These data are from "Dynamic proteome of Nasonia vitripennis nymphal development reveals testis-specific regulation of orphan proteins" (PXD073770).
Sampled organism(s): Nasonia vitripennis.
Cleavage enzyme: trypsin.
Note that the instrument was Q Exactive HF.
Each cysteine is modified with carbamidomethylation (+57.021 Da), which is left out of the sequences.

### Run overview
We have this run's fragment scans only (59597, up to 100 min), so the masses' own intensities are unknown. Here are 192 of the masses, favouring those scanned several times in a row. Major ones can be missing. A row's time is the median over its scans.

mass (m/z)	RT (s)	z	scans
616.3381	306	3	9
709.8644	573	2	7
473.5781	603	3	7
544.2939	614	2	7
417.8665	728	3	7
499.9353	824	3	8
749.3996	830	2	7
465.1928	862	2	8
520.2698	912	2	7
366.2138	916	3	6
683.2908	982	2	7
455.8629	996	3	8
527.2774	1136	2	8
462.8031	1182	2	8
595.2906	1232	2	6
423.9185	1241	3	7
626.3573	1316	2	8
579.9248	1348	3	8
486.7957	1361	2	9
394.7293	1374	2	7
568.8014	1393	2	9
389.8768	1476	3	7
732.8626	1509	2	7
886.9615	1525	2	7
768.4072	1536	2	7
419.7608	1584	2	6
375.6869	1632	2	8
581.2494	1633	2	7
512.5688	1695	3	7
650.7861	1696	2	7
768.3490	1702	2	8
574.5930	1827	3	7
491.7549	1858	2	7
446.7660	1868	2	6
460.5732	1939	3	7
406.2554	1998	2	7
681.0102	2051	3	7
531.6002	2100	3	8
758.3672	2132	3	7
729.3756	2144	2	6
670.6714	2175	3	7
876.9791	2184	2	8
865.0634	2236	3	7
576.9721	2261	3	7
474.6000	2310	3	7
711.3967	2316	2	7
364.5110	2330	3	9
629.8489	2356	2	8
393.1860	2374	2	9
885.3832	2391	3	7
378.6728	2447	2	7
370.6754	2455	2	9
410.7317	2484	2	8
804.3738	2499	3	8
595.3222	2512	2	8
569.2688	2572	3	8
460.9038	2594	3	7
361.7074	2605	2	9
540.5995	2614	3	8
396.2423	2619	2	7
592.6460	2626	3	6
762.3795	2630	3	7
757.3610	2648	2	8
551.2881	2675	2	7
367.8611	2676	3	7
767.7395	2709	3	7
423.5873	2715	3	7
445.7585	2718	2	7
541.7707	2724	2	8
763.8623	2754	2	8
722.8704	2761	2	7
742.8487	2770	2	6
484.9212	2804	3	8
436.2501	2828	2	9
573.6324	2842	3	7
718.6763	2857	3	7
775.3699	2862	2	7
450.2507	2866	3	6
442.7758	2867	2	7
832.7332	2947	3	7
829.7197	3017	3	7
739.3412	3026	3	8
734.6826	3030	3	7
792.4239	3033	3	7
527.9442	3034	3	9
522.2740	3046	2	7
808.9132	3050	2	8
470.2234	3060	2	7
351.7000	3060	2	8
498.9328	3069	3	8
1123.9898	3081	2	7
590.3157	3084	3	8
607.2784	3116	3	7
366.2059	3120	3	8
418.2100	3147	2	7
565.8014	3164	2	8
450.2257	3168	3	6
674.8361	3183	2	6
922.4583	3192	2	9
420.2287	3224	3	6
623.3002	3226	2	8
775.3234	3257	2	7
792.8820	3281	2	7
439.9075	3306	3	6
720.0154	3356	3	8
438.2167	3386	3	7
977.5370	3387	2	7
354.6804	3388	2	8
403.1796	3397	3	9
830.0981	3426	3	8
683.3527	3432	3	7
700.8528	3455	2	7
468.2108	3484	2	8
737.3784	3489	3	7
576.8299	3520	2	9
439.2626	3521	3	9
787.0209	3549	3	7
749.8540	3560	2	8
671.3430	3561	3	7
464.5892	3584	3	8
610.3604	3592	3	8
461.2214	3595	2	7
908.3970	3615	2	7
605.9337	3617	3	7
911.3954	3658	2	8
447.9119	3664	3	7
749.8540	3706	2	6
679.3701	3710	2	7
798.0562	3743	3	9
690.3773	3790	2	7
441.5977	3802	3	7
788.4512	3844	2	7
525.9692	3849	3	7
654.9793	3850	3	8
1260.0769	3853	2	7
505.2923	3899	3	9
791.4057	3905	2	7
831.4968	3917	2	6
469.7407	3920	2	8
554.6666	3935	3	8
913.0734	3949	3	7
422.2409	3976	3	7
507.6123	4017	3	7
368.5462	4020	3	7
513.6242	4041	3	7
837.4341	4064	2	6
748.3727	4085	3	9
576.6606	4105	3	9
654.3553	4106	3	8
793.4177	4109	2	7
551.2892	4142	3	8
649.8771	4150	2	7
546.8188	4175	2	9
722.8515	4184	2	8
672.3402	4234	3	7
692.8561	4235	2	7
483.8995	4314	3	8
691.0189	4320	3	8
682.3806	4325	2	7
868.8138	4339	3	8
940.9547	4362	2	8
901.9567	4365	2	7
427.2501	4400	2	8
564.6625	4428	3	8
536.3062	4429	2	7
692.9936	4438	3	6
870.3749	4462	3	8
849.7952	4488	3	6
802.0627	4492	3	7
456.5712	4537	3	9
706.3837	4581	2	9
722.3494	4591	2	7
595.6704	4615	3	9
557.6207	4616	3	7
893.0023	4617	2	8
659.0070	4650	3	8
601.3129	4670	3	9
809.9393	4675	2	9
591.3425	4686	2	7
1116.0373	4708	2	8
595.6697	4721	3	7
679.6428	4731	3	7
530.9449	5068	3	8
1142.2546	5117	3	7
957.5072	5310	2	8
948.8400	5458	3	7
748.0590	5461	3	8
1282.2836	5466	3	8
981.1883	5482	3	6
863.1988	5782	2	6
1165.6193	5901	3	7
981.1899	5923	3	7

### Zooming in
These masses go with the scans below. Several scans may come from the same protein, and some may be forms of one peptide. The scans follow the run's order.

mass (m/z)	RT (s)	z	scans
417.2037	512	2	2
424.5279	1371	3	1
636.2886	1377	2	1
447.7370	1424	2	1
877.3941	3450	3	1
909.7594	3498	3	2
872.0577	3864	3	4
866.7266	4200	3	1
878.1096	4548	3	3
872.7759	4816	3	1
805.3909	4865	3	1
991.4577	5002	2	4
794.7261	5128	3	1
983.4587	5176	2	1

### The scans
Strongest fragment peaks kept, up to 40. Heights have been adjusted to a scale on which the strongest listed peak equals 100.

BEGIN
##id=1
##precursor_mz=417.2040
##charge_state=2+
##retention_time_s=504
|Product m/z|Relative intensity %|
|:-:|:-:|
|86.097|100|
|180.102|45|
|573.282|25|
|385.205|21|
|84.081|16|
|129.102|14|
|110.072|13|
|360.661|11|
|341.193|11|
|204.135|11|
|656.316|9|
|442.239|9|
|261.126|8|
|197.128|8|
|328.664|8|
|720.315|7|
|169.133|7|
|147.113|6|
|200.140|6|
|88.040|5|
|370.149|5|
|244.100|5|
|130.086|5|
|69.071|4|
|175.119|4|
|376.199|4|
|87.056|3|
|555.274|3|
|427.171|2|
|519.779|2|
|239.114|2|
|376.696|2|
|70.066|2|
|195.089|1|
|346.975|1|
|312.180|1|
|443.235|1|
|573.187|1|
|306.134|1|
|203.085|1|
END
Ions assigned:
147.113,y1 +K
204.135,y2 +G
341.193,y3 +H
442.239,y4 +T
573.282,y5 +M
720.315,y6 +M(ox)
360.661,y6++
261.126,b2 +IM(ox)
129.102,y1-H2O
130.086,y1-NH3
555.274,y5-H2O
656.316,y6-CH4SO
328.664,y6-CH4SO++
197.128,b2-CH4SO
385.205,precursor-CH4SO++
195.089,internal-HG
239.114,internal-TH
84.081,imm K-NH3
86.097,imm L/I
110.072,imm H
Putative IDs:
  IM(ox)MTHGK [secure]
Protein: Uncharacterized protein (A0A7M7TCF4)

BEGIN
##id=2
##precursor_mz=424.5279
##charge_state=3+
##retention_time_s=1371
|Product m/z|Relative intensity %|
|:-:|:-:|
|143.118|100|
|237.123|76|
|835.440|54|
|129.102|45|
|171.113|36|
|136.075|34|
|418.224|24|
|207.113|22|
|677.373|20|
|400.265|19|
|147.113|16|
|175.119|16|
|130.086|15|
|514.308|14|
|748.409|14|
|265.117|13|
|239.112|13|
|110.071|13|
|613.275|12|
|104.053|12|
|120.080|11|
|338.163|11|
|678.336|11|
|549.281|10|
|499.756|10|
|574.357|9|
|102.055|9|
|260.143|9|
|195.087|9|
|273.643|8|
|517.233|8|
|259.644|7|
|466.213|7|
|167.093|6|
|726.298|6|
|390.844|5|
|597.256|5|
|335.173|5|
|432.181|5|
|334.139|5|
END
Ions assigned:
147.113,y1 +K
335.173,y3 +GM
466.213,y4 +M
597.256,y5 +M
726.298,y6 +E
432.181,y7++ +H
517.233,y9++ +LG
390.844,y10+++ +H
239.112,b2 +TH
273.643,b5++ +LGH
338.163,b6++ +E
129.102,y1-H2O
130.086,y1-NH3
260.143,y2-H2O
102.055,imm E
104.053,imm M
110.071,imm H
Putative IDs:
  THLGHEMMGMK [secure]
Protein: Uncharacterized protein (A0A7M7TCF4)
Further peaks fit a co-eluting peptide: AVTYSAYNPKR (3+), giving b2 171.113, y1 175.119, y3 400.265, y4 514.308, y5 677.373, y6 748.409, y7 835.440

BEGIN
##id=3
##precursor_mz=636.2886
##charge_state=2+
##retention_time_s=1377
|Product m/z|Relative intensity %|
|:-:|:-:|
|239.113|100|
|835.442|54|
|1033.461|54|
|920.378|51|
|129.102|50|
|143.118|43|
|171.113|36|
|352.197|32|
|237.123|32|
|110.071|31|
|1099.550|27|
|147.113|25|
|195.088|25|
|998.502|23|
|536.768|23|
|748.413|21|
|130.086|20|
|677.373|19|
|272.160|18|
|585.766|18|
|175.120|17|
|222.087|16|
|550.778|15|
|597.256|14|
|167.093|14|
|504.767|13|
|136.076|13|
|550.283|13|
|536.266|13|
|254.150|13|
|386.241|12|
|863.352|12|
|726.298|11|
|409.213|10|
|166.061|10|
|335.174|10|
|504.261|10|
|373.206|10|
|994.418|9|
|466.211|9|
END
Same neutral mass as scan 2, at another charge and at about the same time. Shared peaks include that scan's b2, y1, y3, y4, y5 and y6.
Ions assigned:
147.113,y1 +K
335.174,y3 +GM
466.211,y4 +M
597.256,y5 +M
726.298,y6 +E
863.352,y7 +H
920.378,y8 +G
1033.461,y9 +L
585.766,y10++ +H
239.113,b2 +TH
352.197,b3 +L
409.213,b4 +G
994.418,b9
129.102,y1-H2O
130.086,y1-NH3
167.093,internal-GH-CO
195.088,internal-GH
110.071,imm H
Putative IDs:
  THLGHEMMGMK [secure]
Protein: Uncharacterized protein (A0A7M7TCF4)
Further peaks fit a co-eluting peptide: AVTYSAYNPKR (2+), giving b2 171.113, y1 175.120, b3 272.160, y5 677.373, y6 748.413, y7 835.442, y8 998.502, y9 1099.550

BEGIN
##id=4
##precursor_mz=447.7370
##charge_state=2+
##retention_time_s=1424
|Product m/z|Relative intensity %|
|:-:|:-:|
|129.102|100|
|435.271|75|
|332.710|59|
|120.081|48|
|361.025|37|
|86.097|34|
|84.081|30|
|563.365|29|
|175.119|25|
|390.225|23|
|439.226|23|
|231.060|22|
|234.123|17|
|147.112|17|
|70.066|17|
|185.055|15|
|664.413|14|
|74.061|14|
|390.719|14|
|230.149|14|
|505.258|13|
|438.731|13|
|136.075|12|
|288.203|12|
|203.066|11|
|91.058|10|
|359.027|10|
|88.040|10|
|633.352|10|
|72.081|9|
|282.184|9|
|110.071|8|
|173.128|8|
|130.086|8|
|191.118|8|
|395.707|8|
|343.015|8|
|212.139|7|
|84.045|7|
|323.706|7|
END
Ions assigned:
175.119,y1 +R
288.203,y2 +I
435.271,y3 +F
563.365,y4 +K
282.184,y4++
664.413,y5 +T
332.710,y5++
390.225,y6++ +D
231.060,b2 +DD
323.706,y5-H2O++
88.040,a1
203.066,a2
438.731,precursor-H2O++
439.226,precursor-NH3++
212.139,internal-TK-H2O
230.149,internal-TK
74.061,imm T
84.081,imm K-NH3
86.097,imm L/I
120.081,imm F
Putative IDs:
  DDTKFIR [secure]
Protein: Uncharacterized protein (A0A7M7TCF4)

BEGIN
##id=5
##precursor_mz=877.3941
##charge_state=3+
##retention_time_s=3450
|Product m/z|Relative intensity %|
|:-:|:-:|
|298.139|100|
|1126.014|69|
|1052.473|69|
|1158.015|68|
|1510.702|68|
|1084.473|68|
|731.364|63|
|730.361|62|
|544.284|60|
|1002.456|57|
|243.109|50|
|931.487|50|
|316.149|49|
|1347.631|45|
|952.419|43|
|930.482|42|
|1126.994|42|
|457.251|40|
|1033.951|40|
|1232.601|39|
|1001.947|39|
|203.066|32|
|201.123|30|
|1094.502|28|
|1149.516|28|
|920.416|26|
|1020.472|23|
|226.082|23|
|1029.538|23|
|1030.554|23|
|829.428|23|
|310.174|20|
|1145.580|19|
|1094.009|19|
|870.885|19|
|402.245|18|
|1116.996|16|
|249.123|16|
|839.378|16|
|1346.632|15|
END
Ions assigned:
310.174,y2 +YK
870.885,y13++
952.419,y14++ +Y
1033.951,y15++ +Y
1084.473,y16++ +T
1158.015,y17++ +F
203.066,b2 +DS
316.149,b3 +I
920.416,y14-CH4SO++
1001.947,y15-CH4SO++
1052.473,y16-CH4SO++
1126.014,y17-CH4SO++
298.139,b3-H2O
1002.456,y15-CH4SO++ 13C
Putative IDs:
  DSIFTYYNQEHREEM(ox)M(ox)TLYK [probable]
Protein: Uncharacterized protein (A0A7M7TCF4)
Further peaks fit a co-eluting peptide: NQYDSDVTVWSPQGR (2+), giving b2 243.109, y4 457.251, y5 544.284, y6 730.361, y7 829.428, y8 930.482, y12 1346.632

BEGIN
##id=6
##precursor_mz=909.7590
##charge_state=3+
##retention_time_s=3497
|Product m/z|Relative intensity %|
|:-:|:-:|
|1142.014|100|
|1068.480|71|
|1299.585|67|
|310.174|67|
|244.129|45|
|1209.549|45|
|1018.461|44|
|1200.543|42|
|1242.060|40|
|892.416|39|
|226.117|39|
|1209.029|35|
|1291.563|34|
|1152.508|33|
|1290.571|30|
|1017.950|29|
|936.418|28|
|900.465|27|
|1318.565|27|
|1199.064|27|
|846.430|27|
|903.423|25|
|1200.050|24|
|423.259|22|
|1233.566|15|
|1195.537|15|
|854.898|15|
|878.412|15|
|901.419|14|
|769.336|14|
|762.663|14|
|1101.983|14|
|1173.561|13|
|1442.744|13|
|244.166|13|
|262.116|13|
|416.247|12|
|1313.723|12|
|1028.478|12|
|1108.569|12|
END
Ions assigned:
310.174,y2 +YK
423.259,y3 +L
854.898,y13++
936.418,y14++ +Y
1017.950,y15++ +Y
1068.480,y16++ +T
1142.014,y17++ +F
1242.060,y19++ +SI
1299.585,y20++ +D
244.129,b2 +KD
1101.983,b17++
1152.508,b18++ +T
1209.029,b19++ +L
1290.571,b20++ +Y
1233.566,y19-NH3++
226.117,b2-H2O
1200.050,b19-H2O++
1200.543,b19-NH3++
903.423,precursor-H2O+++
Putative IDs:
  KDSIFTYYNQEHREEMMTLYK isolated at M+1 [secure]
Protein: Uncharacterized protein (A0A7M7TCF4)

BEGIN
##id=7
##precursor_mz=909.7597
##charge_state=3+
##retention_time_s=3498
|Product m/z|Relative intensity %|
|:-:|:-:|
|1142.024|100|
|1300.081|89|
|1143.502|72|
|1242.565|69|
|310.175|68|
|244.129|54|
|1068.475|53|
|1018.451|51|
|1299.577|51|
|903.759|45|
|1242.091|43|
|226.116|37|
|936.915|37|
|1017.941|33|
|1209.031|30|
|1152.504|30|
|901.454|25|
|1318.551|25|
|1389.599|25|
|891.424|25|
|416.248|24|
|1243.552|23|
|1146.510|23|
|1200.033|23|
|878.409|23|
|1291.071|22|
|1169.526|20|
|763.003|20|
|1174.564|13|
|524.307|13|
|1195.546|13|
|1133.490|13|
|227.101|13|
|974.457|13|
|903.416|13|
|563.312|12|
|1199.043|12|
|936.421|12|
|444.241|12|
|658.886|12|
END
Ions assigned:
310.175,y2 +YK
524.307,y4 +TL
936.421,y14++
1017.941,y15++ +Y
1068.475,y16++ +T
1142.024,y17++ +F
1299.577,y20++ +DSI
244.129,b2 +KD
444.241,b4 +SI
1152.504,b18++
1209.031,b19++ +L
1133.490,y17-NH3++
1291.071,y20-NH3++
226.116,b2-H2O
227.101,b2-NH3
1242.565,b10-H2O
1243.552,b10-NH3
1143.502,b18-H2O++
1200.033,b19-H2O++
416.248,a4
903.416,precursor-H2O+++
903.759,precursor-NH3+++
936.915,y14++ 13C
1018.451,y15++ 13C
1300.081,y20++ 13C
Putative IDs:
  KDSIFTYYNQEHREEMMTLYK isolated at M+1 [probable]
Protein: Uncharacterized protein (A0A7M7TCF4)

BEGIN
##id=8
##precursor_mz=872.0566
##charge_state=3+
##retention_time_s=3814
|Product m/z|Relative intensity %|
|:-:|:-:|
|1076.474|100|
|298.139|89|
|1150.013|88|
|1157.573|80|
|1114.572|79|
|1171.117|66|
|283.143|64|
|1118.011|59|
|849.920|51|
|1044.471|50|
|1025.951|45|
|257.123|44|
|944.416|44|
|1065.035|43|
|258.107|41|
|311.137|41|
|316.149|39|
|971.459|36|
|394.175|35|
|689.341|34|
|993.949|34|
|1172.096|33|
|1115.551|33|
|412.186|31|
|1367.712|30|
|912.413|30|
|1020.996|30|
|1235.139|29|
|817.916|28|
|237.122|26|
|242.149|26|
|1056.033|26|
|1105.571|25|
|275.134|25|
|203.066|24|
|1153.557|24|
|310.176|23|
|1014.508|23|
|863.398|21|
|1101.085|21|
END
Ions assigned:
310.176,y2 +YK
944.416,y14++
1025.951,y15++ +Y
1076.474,y16++ +T
1150.013,y17++ +F
203.066,b2 +DS
316.149,b3 +I
993.949,y15-CH4SO++
1044.471,y16-CH4SO++
1118.011,y17-CH4SO++
298.139,b3-H2O
394.175,internal-FTY-H2O
412.186,internal-FTY
Putative IDs:
  DSIFTYYNQEHREEM(ox)MTLYK [uncertain]
  DSIFTYYNQEHREEMM(ox)TLYK [uncertain]
Protein: Uncharacterized protein (A0A7M7TCF4)

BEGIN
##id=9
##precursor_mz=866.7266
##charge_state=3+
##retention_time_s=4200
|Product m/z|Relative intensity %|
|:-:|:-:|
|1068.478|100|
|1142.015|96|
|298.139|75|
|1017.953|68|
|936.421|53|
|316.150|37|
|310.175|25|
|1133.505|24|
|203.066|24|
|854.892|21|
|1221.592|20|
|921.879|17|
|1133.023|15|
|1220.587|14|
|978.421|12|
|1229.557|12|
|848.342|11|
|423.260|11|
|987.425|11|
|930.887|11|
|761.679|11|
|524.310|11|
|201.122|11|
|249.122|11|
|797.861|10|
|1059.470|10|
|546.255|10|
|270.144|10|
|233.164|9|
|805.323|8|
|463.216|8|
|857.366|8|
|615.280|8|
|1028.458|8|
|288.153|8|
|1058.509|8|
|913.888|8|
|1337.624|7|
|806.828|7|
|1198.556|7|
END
Relative to scan 5, this peptide measures about 32.00 Da lighter. The peaks in common include scan 5's b2, b3 and y2. Shifted by that mass, divided by the ion's charge: that scan's y13++ to 854.892, y14++ to 936.421, y15++ to 1017.953, y16++ to 1068.478, y17++ to 1142.015.
Ions assigned:
310.175,y2 +YK
423.260,y3 +L
524.310,y4 +T
1337.624,y10
797.861,y12++ +QE
854.892,y13++ +N
936.421,y14++ +Y
1017.953,y15++ +Y
1068.478,y16++ +T
1142.015,y17++ +F
761.679,y17+++
1198.556,y18++ +I
203.066,b2 +DS
316.150,b3 +I
463.216,b4 +F
1059.470,y16-H2O++
1133.505,y17-NH3++
298.139,b3-H2O
546.255,b5-H2O
288.153,a3
201.122,internal-SI
249.122,internal-FT
Putative IDs:
  DSIFTYYNQEHREEMMTLYK [secure]
Protein: Uncharacterized protein (A0A7M7TCF4)

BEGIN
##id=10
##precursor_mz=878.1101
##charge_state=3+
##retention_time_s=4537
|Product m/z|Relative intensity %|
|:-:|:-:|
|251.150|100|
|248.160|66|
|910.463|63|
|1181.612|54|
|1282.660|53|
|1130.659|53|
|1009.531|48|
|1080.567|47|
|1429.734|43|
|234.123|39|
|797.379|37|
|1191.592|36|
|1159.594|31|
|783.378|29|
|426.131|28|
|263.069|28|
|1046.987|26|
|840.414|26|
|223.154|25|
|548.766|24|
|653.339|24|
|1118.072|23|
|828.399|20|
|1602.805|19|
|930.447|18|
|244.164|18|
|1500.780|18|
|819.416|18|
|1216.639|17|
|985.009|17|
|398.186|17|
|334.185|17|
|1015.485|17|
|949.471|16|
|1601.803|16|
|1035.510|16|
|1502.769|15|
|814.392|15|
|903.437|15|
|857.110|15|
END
Ions assigned:
248.160,y2 +TK
797.379,y6
910.463,y7 +L
1009.531,y8 +V
1080.567,y9 +A
1181.612,y10 +T
1282.660,y11 +T
1429.734,y12 +F
1500.780,y13 +A
1601.803,y14 +T
1118.072,y20++
1191.592,y21++ +M(ox)
840.414,y22+++ +H
251.150,b2 +IH
398.186,b3 +M(ox)
783.378,b7
930.447,b8 +F
1159.594,y21-CH4SO++
334.185,b3-CH4SO
223.154,a2
1602.805,y14 13C
Putative IDs:
  IHM(ox)NTGLFTTAFTTAVLYRDDTK [secure]
Protein: Uncharacterized protein (A0A7M7TCF4)

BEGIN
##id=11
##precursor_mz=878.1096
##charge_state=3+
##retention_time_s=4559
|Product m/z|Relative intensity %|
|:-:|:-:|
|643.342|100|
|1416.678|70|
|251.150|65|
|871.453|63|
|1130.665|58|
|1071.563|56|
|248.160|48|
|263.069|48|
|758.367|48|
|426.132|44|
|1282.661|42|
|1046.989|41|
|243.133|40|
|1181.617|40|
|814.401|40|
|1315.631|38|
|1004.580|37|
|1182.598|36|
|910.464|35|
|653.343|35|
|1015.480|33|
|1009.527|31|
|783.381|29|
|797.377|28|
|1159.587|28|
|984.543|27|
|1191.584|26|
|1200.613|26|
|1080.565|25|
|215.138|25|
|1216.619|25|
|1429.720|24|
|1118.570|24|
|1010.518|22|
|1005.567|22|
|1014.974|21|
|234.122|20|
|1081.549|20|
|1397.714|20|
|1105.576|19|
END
Same precursor as scan 10 and at about the same time. Recurring here: scan 10's y6, y7, y8, y9, y10, y11, y12 and y21++.
Ions assigned:
248.160,y2 +TK
797.377,y6
910.464,y7 +L
1009.527,y8 +V
1080.565,y9 +A
1181.617,y10 +T
1282.661,y11 +T
1429.720,y12 +F
1010.518,y18++
1191.584,y21++ +M(ox)NT
251.150,b2 +IH
783.381,b7
1159.587,y21-CH4SO++
Putative IDs:
  IHM(ox)NTGLFTTAFTTAVLYRDDTK [secure]
Protein: Uncharacterized protein (A0A7M7TCF4)

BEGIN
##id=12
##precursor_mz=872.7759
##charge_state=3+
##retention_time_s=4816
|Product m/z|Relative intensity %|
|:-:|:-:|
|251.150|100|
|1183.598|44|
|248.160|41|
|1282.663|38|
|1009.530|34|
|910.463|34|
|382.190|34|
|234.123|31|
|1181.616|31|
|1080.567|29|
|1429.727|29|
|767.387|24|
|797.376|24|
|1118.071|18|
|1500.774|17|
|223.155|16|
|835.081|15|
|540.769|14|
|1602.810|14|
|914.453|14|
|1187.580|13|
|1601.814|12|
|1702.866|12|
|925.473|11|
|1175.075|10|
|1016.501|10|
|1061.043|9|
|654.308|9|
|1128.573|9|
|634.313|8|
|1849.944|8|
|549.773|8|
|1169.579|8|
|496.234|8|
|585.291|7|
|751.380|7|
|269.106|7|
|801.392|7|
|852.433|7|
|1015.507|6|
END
Against scan 11, the neutral mass is about 16.00 Da lighter. Recurring here: that scan's y2, y6, y7, y8, y9, y10, y11 and y12. Shifted by that mass, divided by the ion's charge: that scan's b7 to 767.387, y21++ to 1183.598.
Ions assigned:
248.160,y2 +TK
634.313,y5 +RDD
797.376,y6 +Y
910.463,y7 +L
1009.530,y8 +V
1080.567,y9 +A
1181.616,y10 +T
1282.663,y11 +T
1429.727,y12 +F
1500.774,y13 +A
1601.814,y14 +T
1702.866,y15 +T
1849.944,y16 +F
925.473,y16++
1061.043,y19++ +TGL
1118.071,y20++ +N
1183.598,y21++ +M
835.081,y22+++ +H
251.150,b2 +IH
382.190,b3 +M
496.234,b4 +N
654.308,b6 +TG
767.387,b7 +L
914.453,b8 +F
1015.507,b9 +T
1187.580,b11 +TA
1175.075,y21-NH3++
549.773,b10-H2O++
1169.579,b11-H2O
585.291,b11-H2O++
223.155,a2
269.106,internal-HM
1602.810,y14 13C
Putative IDs:
  IHMNTGLFTTAFTTAVLYRDDTK [secure]
Protein: Uncharacterized protein (A0A7M7TCF4)

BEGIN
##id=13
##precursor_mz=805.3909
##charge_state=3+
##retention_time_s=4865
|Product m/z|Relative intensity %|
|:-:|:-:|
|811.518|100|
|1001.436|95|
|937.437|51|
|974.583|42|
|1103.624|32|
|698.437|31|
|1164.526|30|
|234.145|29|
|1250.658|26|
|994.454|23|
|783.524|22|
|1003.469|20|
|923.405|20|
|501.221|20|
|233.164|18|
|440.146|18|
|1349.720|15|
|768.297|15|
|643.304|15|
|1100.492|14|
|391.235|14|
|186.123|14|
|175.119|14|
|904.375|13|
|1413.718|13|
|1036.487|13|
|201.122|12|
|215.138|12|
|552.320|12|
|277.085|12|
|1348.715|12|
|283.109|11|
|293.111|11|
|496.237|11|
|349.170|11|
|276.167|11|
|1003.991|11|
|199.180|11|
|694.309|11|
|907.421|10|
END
Ions assigned:
234.145,y2 +SK
349.170,y3 +D
496.237,y4 +F
643.304,y5 +F
904.375,y7 +NM(ox)
1001.436,y8 +P
501.221,y8++
698.437,b6
811.518,b7 +I
974.583,b8 +Y
1103.624,b9 +E
552.320,b9++
1250.658,b10 +M(ox)
1413.718,b11 +Y
937.437,y8-CH4SO
1349.720,b11-CH4SO
233.164,a2
783.524,a7
277.085,internal-EM(ox)
293.111,internal-YE
440.146,internal-YEM(ox)
768.297,internal-PNM(ox)FFD
Putative IDs:
  FIRLPAIYEM(ox)YPNM(ox)FFDSK [secure]
Protein: Uncharacterized protein (A0A7M7TCF4)

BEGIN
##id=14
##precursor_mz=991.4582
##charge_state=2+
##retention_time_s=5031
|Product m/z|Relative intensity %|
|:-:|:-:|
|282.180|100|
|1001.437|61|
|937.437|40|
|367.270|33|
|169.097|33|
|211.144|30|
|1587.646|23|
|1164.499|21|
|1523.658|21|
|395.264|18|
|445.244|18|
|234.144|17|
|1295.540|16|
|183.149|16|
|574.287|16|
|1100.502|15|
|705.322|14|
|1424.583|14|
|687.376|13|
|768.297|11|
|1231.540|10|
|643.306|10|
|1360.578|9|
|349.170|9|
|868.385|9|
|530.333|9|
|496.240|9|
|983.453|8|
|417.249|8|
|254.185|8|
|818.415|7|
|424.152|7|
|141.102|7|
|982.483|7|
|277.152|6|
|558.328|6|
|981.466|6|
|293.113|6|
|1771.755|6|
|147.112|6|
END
Against scan 13, the neutral mass is about 432.25 Da lighter. Shared peaks include that scan's y2, y3, y4, y5 and y8. Moved by the same mass: that scan's b10 to 818.415 (b7 here), b11 to 981.466 (b8 here).
Ions assigned:
147.112,y1 +K
234.144,y2 +S
349.170,y3 +D
496.240,y4 +F
643.306,y5 +F
1001.437,y8 +PNM(ox)
1164.499,y9 +Y
1295.540,y10 +M
1424.583,y11 +E
1587.646,y12 +Y
1771.755,y14 +AI
211.144,b2 +LP
282.180,b3 +A
395.264,b4 +I
558.328,b5 +Y
687.376,b6 +E
818.415,b7 +M
981.466,b8 +Y
937.437,y8-CH4SO
1100.502,y9-CH4SO
1231.540,y10-CH4SO
1360.578,y11-CH4SO
183.149,a2
254.185,a3
367.270,a4
530.333,a5
141.102,internal-PA-CO
169.097,internal-PA
277.152,internal-IY
293.113,internal-YE
424.152,internal-YEM
445.244,internal-PAIY
574.287,internal-PAIYE
705.322,internal-PAIYEM
768.297,internal-PNM(ox)FFD
Putative IDs:
  LPAIYEMYPNM(ox)FFDSK [secure]
Protein: Uncharacterized protein (A0A7M7TCF4)

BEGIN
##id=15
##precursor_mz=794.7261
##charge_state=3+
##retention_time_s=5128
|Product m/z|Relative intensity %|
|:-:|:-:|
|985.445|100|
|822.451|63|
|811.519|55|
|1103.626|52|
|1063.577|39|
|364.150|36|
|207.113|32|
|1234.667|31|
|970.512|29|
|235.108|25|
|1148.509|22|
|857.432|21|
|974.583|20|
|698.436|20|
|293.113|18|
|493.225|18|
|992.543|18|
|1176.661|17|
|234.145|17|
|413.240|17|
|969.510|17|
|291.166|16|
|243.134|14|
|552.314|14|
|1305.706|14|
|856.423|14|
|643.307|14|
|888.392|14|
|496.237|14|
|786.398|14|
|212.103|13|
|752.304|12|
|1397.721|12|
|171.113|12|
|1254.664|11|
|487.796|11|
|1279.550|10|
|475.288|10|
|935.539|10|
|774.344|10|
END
Compared with scan 13, this peptide measures about 31.99 Da lighter. Shared peaks include that scan's b6, b7, b8, b9, b9++, y2, y4 and y5.
Ions assigned:
234.145,y2 +SK
496.237,y4 +FD
643.307,y5 +F
774.344,y6 +M
888.392,y7 +N
985.445,y8 +P
493.225,y8++
1148.509,y9 +Y
1279.550,y10 +M
698.436,b6
811.519,b7 +I
974.583,b8 +Y
487.796,b8++
1103.626,b9 +E
552.314,b9++
1234.667,b10 +M
1397.721,b11 +Y
212.103,internal-PN
293.113,internal-YE
752.304,internal-PNMFFD
Putative IDs:
  FIRLPAIYEMYPNMFFDSK [secure]
Protein: Uncharacterized protein (A0A7M7TCF4)
Further peaks fit a co-eluting peptide: VAIEIAEQFLAISGK (2+), giving b2 171.113, y3 291.166, b4 413.240, y5 475.288, y9 992.543, y10 1063.577, y11 1176.661, y12 1305.706

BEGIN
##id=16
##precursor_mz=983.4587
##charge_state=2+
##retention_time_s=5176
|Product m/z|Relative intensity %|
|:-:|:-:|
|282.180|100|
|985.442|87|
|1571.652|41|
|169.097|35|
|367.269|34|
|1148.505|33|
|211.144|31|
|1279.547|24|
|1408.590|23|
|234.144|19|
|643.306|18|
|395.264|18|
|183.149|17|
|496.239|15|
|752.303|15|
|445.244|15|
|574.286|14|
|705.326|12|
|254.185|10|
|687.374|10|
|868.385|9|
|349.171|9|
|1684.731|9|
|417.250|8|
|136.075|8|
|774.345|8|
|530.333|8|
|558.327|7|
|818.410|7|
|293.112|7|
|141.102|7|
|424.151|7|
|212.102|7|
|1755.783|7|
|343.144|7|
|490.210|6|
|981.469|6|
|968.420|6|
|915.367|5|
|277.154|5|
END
Relative to scan 14, the neutral mass is about 16.00 Da lighter. Recurring here: scan 14's b5, b6, b7, b8, y2, y3, y4 and y5. Moved by the same mass: scan 14's y8 to 985.442, y9 to 1148.505, y10 to 1279.547, y11 to 1408.590, y12 to 1571.652.
Ions assigned:
234.144,y2 +SK
349.171,y3 +D
496.239,y4 +F
643.306,y5 +F
774.345,y6 +M
985.442,y8 +PN
1148.505,y9 +Y
1279.547,y10 +M
1408.590,y11 +E
1571.652,y12 +Y
1684.731,y13 +I
1755.783,y14 +A
211.144,b2 +LP
282.180,b3 +A
395.264,b4 +I
558.327,b5 +Y
687.374,b6 +E
818.410,b7 +M
981.469,b8 +Y
968.420,y8-NH3
183.149,a2
254.185,a3
367.269,a4
530.333,a5
141.102,internal-PA-CO
169.097,internal-PA
212.102,internal-PN
277.154,internal-IY
293.112,internal-YE
343.144,internal-PNM
424.151,internal-YEM
445.244,internal-PAIY
490.210,internal-PNMF
574.286,internal-PAIYE
705.326,internal-PAIYEM
752.303,internal-PNMFFD
136.075,imm Y
Putative IDs:
  LPAIYEMYPNMFFDSK [secure]
Protein: Uncharacterized protein (A0A7M7TCF4)

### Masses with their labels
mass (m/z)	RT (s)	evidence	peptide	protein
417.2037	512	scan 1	IM(ox)MTHGK	Uncharacterized protein (A0A7M7TCF4)
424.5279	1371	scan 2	THLGHEMMGMK	Uncharacterized protein (A0A7M7TCF4)
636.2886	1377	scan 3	THLGHEMMGMK	Uncharacterized protein (A0A7M7TCF4)
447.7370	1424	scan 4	DDTKFIR	Uncharacterized protein (A0A7M7TCF4)
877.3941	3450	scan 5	DSIFTYYNQEHREEM(ox)M(ox)TLYK	Uncharacterized protein (A0A7M7TCF4)
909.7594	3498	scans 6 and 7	KDSIFTYYNQEHREEMMTLYK isolated at M+1	Uncharacterized protein (A0A7M7TCF4)
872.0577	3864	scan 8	DSIFTYYNQEHREEM(ox)MTLYK (site uncertain)	Uncharacterized protein (A0A7M7TCF4)
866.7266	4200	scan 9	DSIFTYYNQEHREEMMTLYK	Uncharacterized protein (A0A7M7TCF4)
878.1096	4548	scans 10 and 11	IHM(ox)NTGLFTTAFTTAVLYRDDTK	Uncharacterized protein (A0A7M7TCF4)
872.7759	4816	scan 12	IHMNTGLFTTAFTTAVLYRDDTK	Uncharacterized protein (A0A7M7TCF4)
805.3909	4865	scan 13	FIRLPAIYEM(ox)YPNM(ox)FFDSK	Uncharacterized protein (A0A7M7TCF4)
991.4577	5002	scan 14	LPAIYEMYPNM(ox)FFDSK	Uncharacterized protein (A0A7M7TCF4)
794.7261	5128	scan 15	FIRLPAIYEMYPNMFFDSK	Uncharacterized protein (A0A7M7TCF4)
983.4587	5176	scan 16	LPAIYEMYPNMFFDSK	Uncharacterized protein (A0A7M7TCF4)

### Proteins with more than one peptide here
- Scans 1, 2, 3, 4, 5, 6, 7, 8, 9, 10, 11, 12, 13, 14, 15 and 16: 8 peptides of Uncharacterized protein (A0A7M7TCF4). These scans cover residues 101-121, 141-182 and 190-207 of its 782 residues.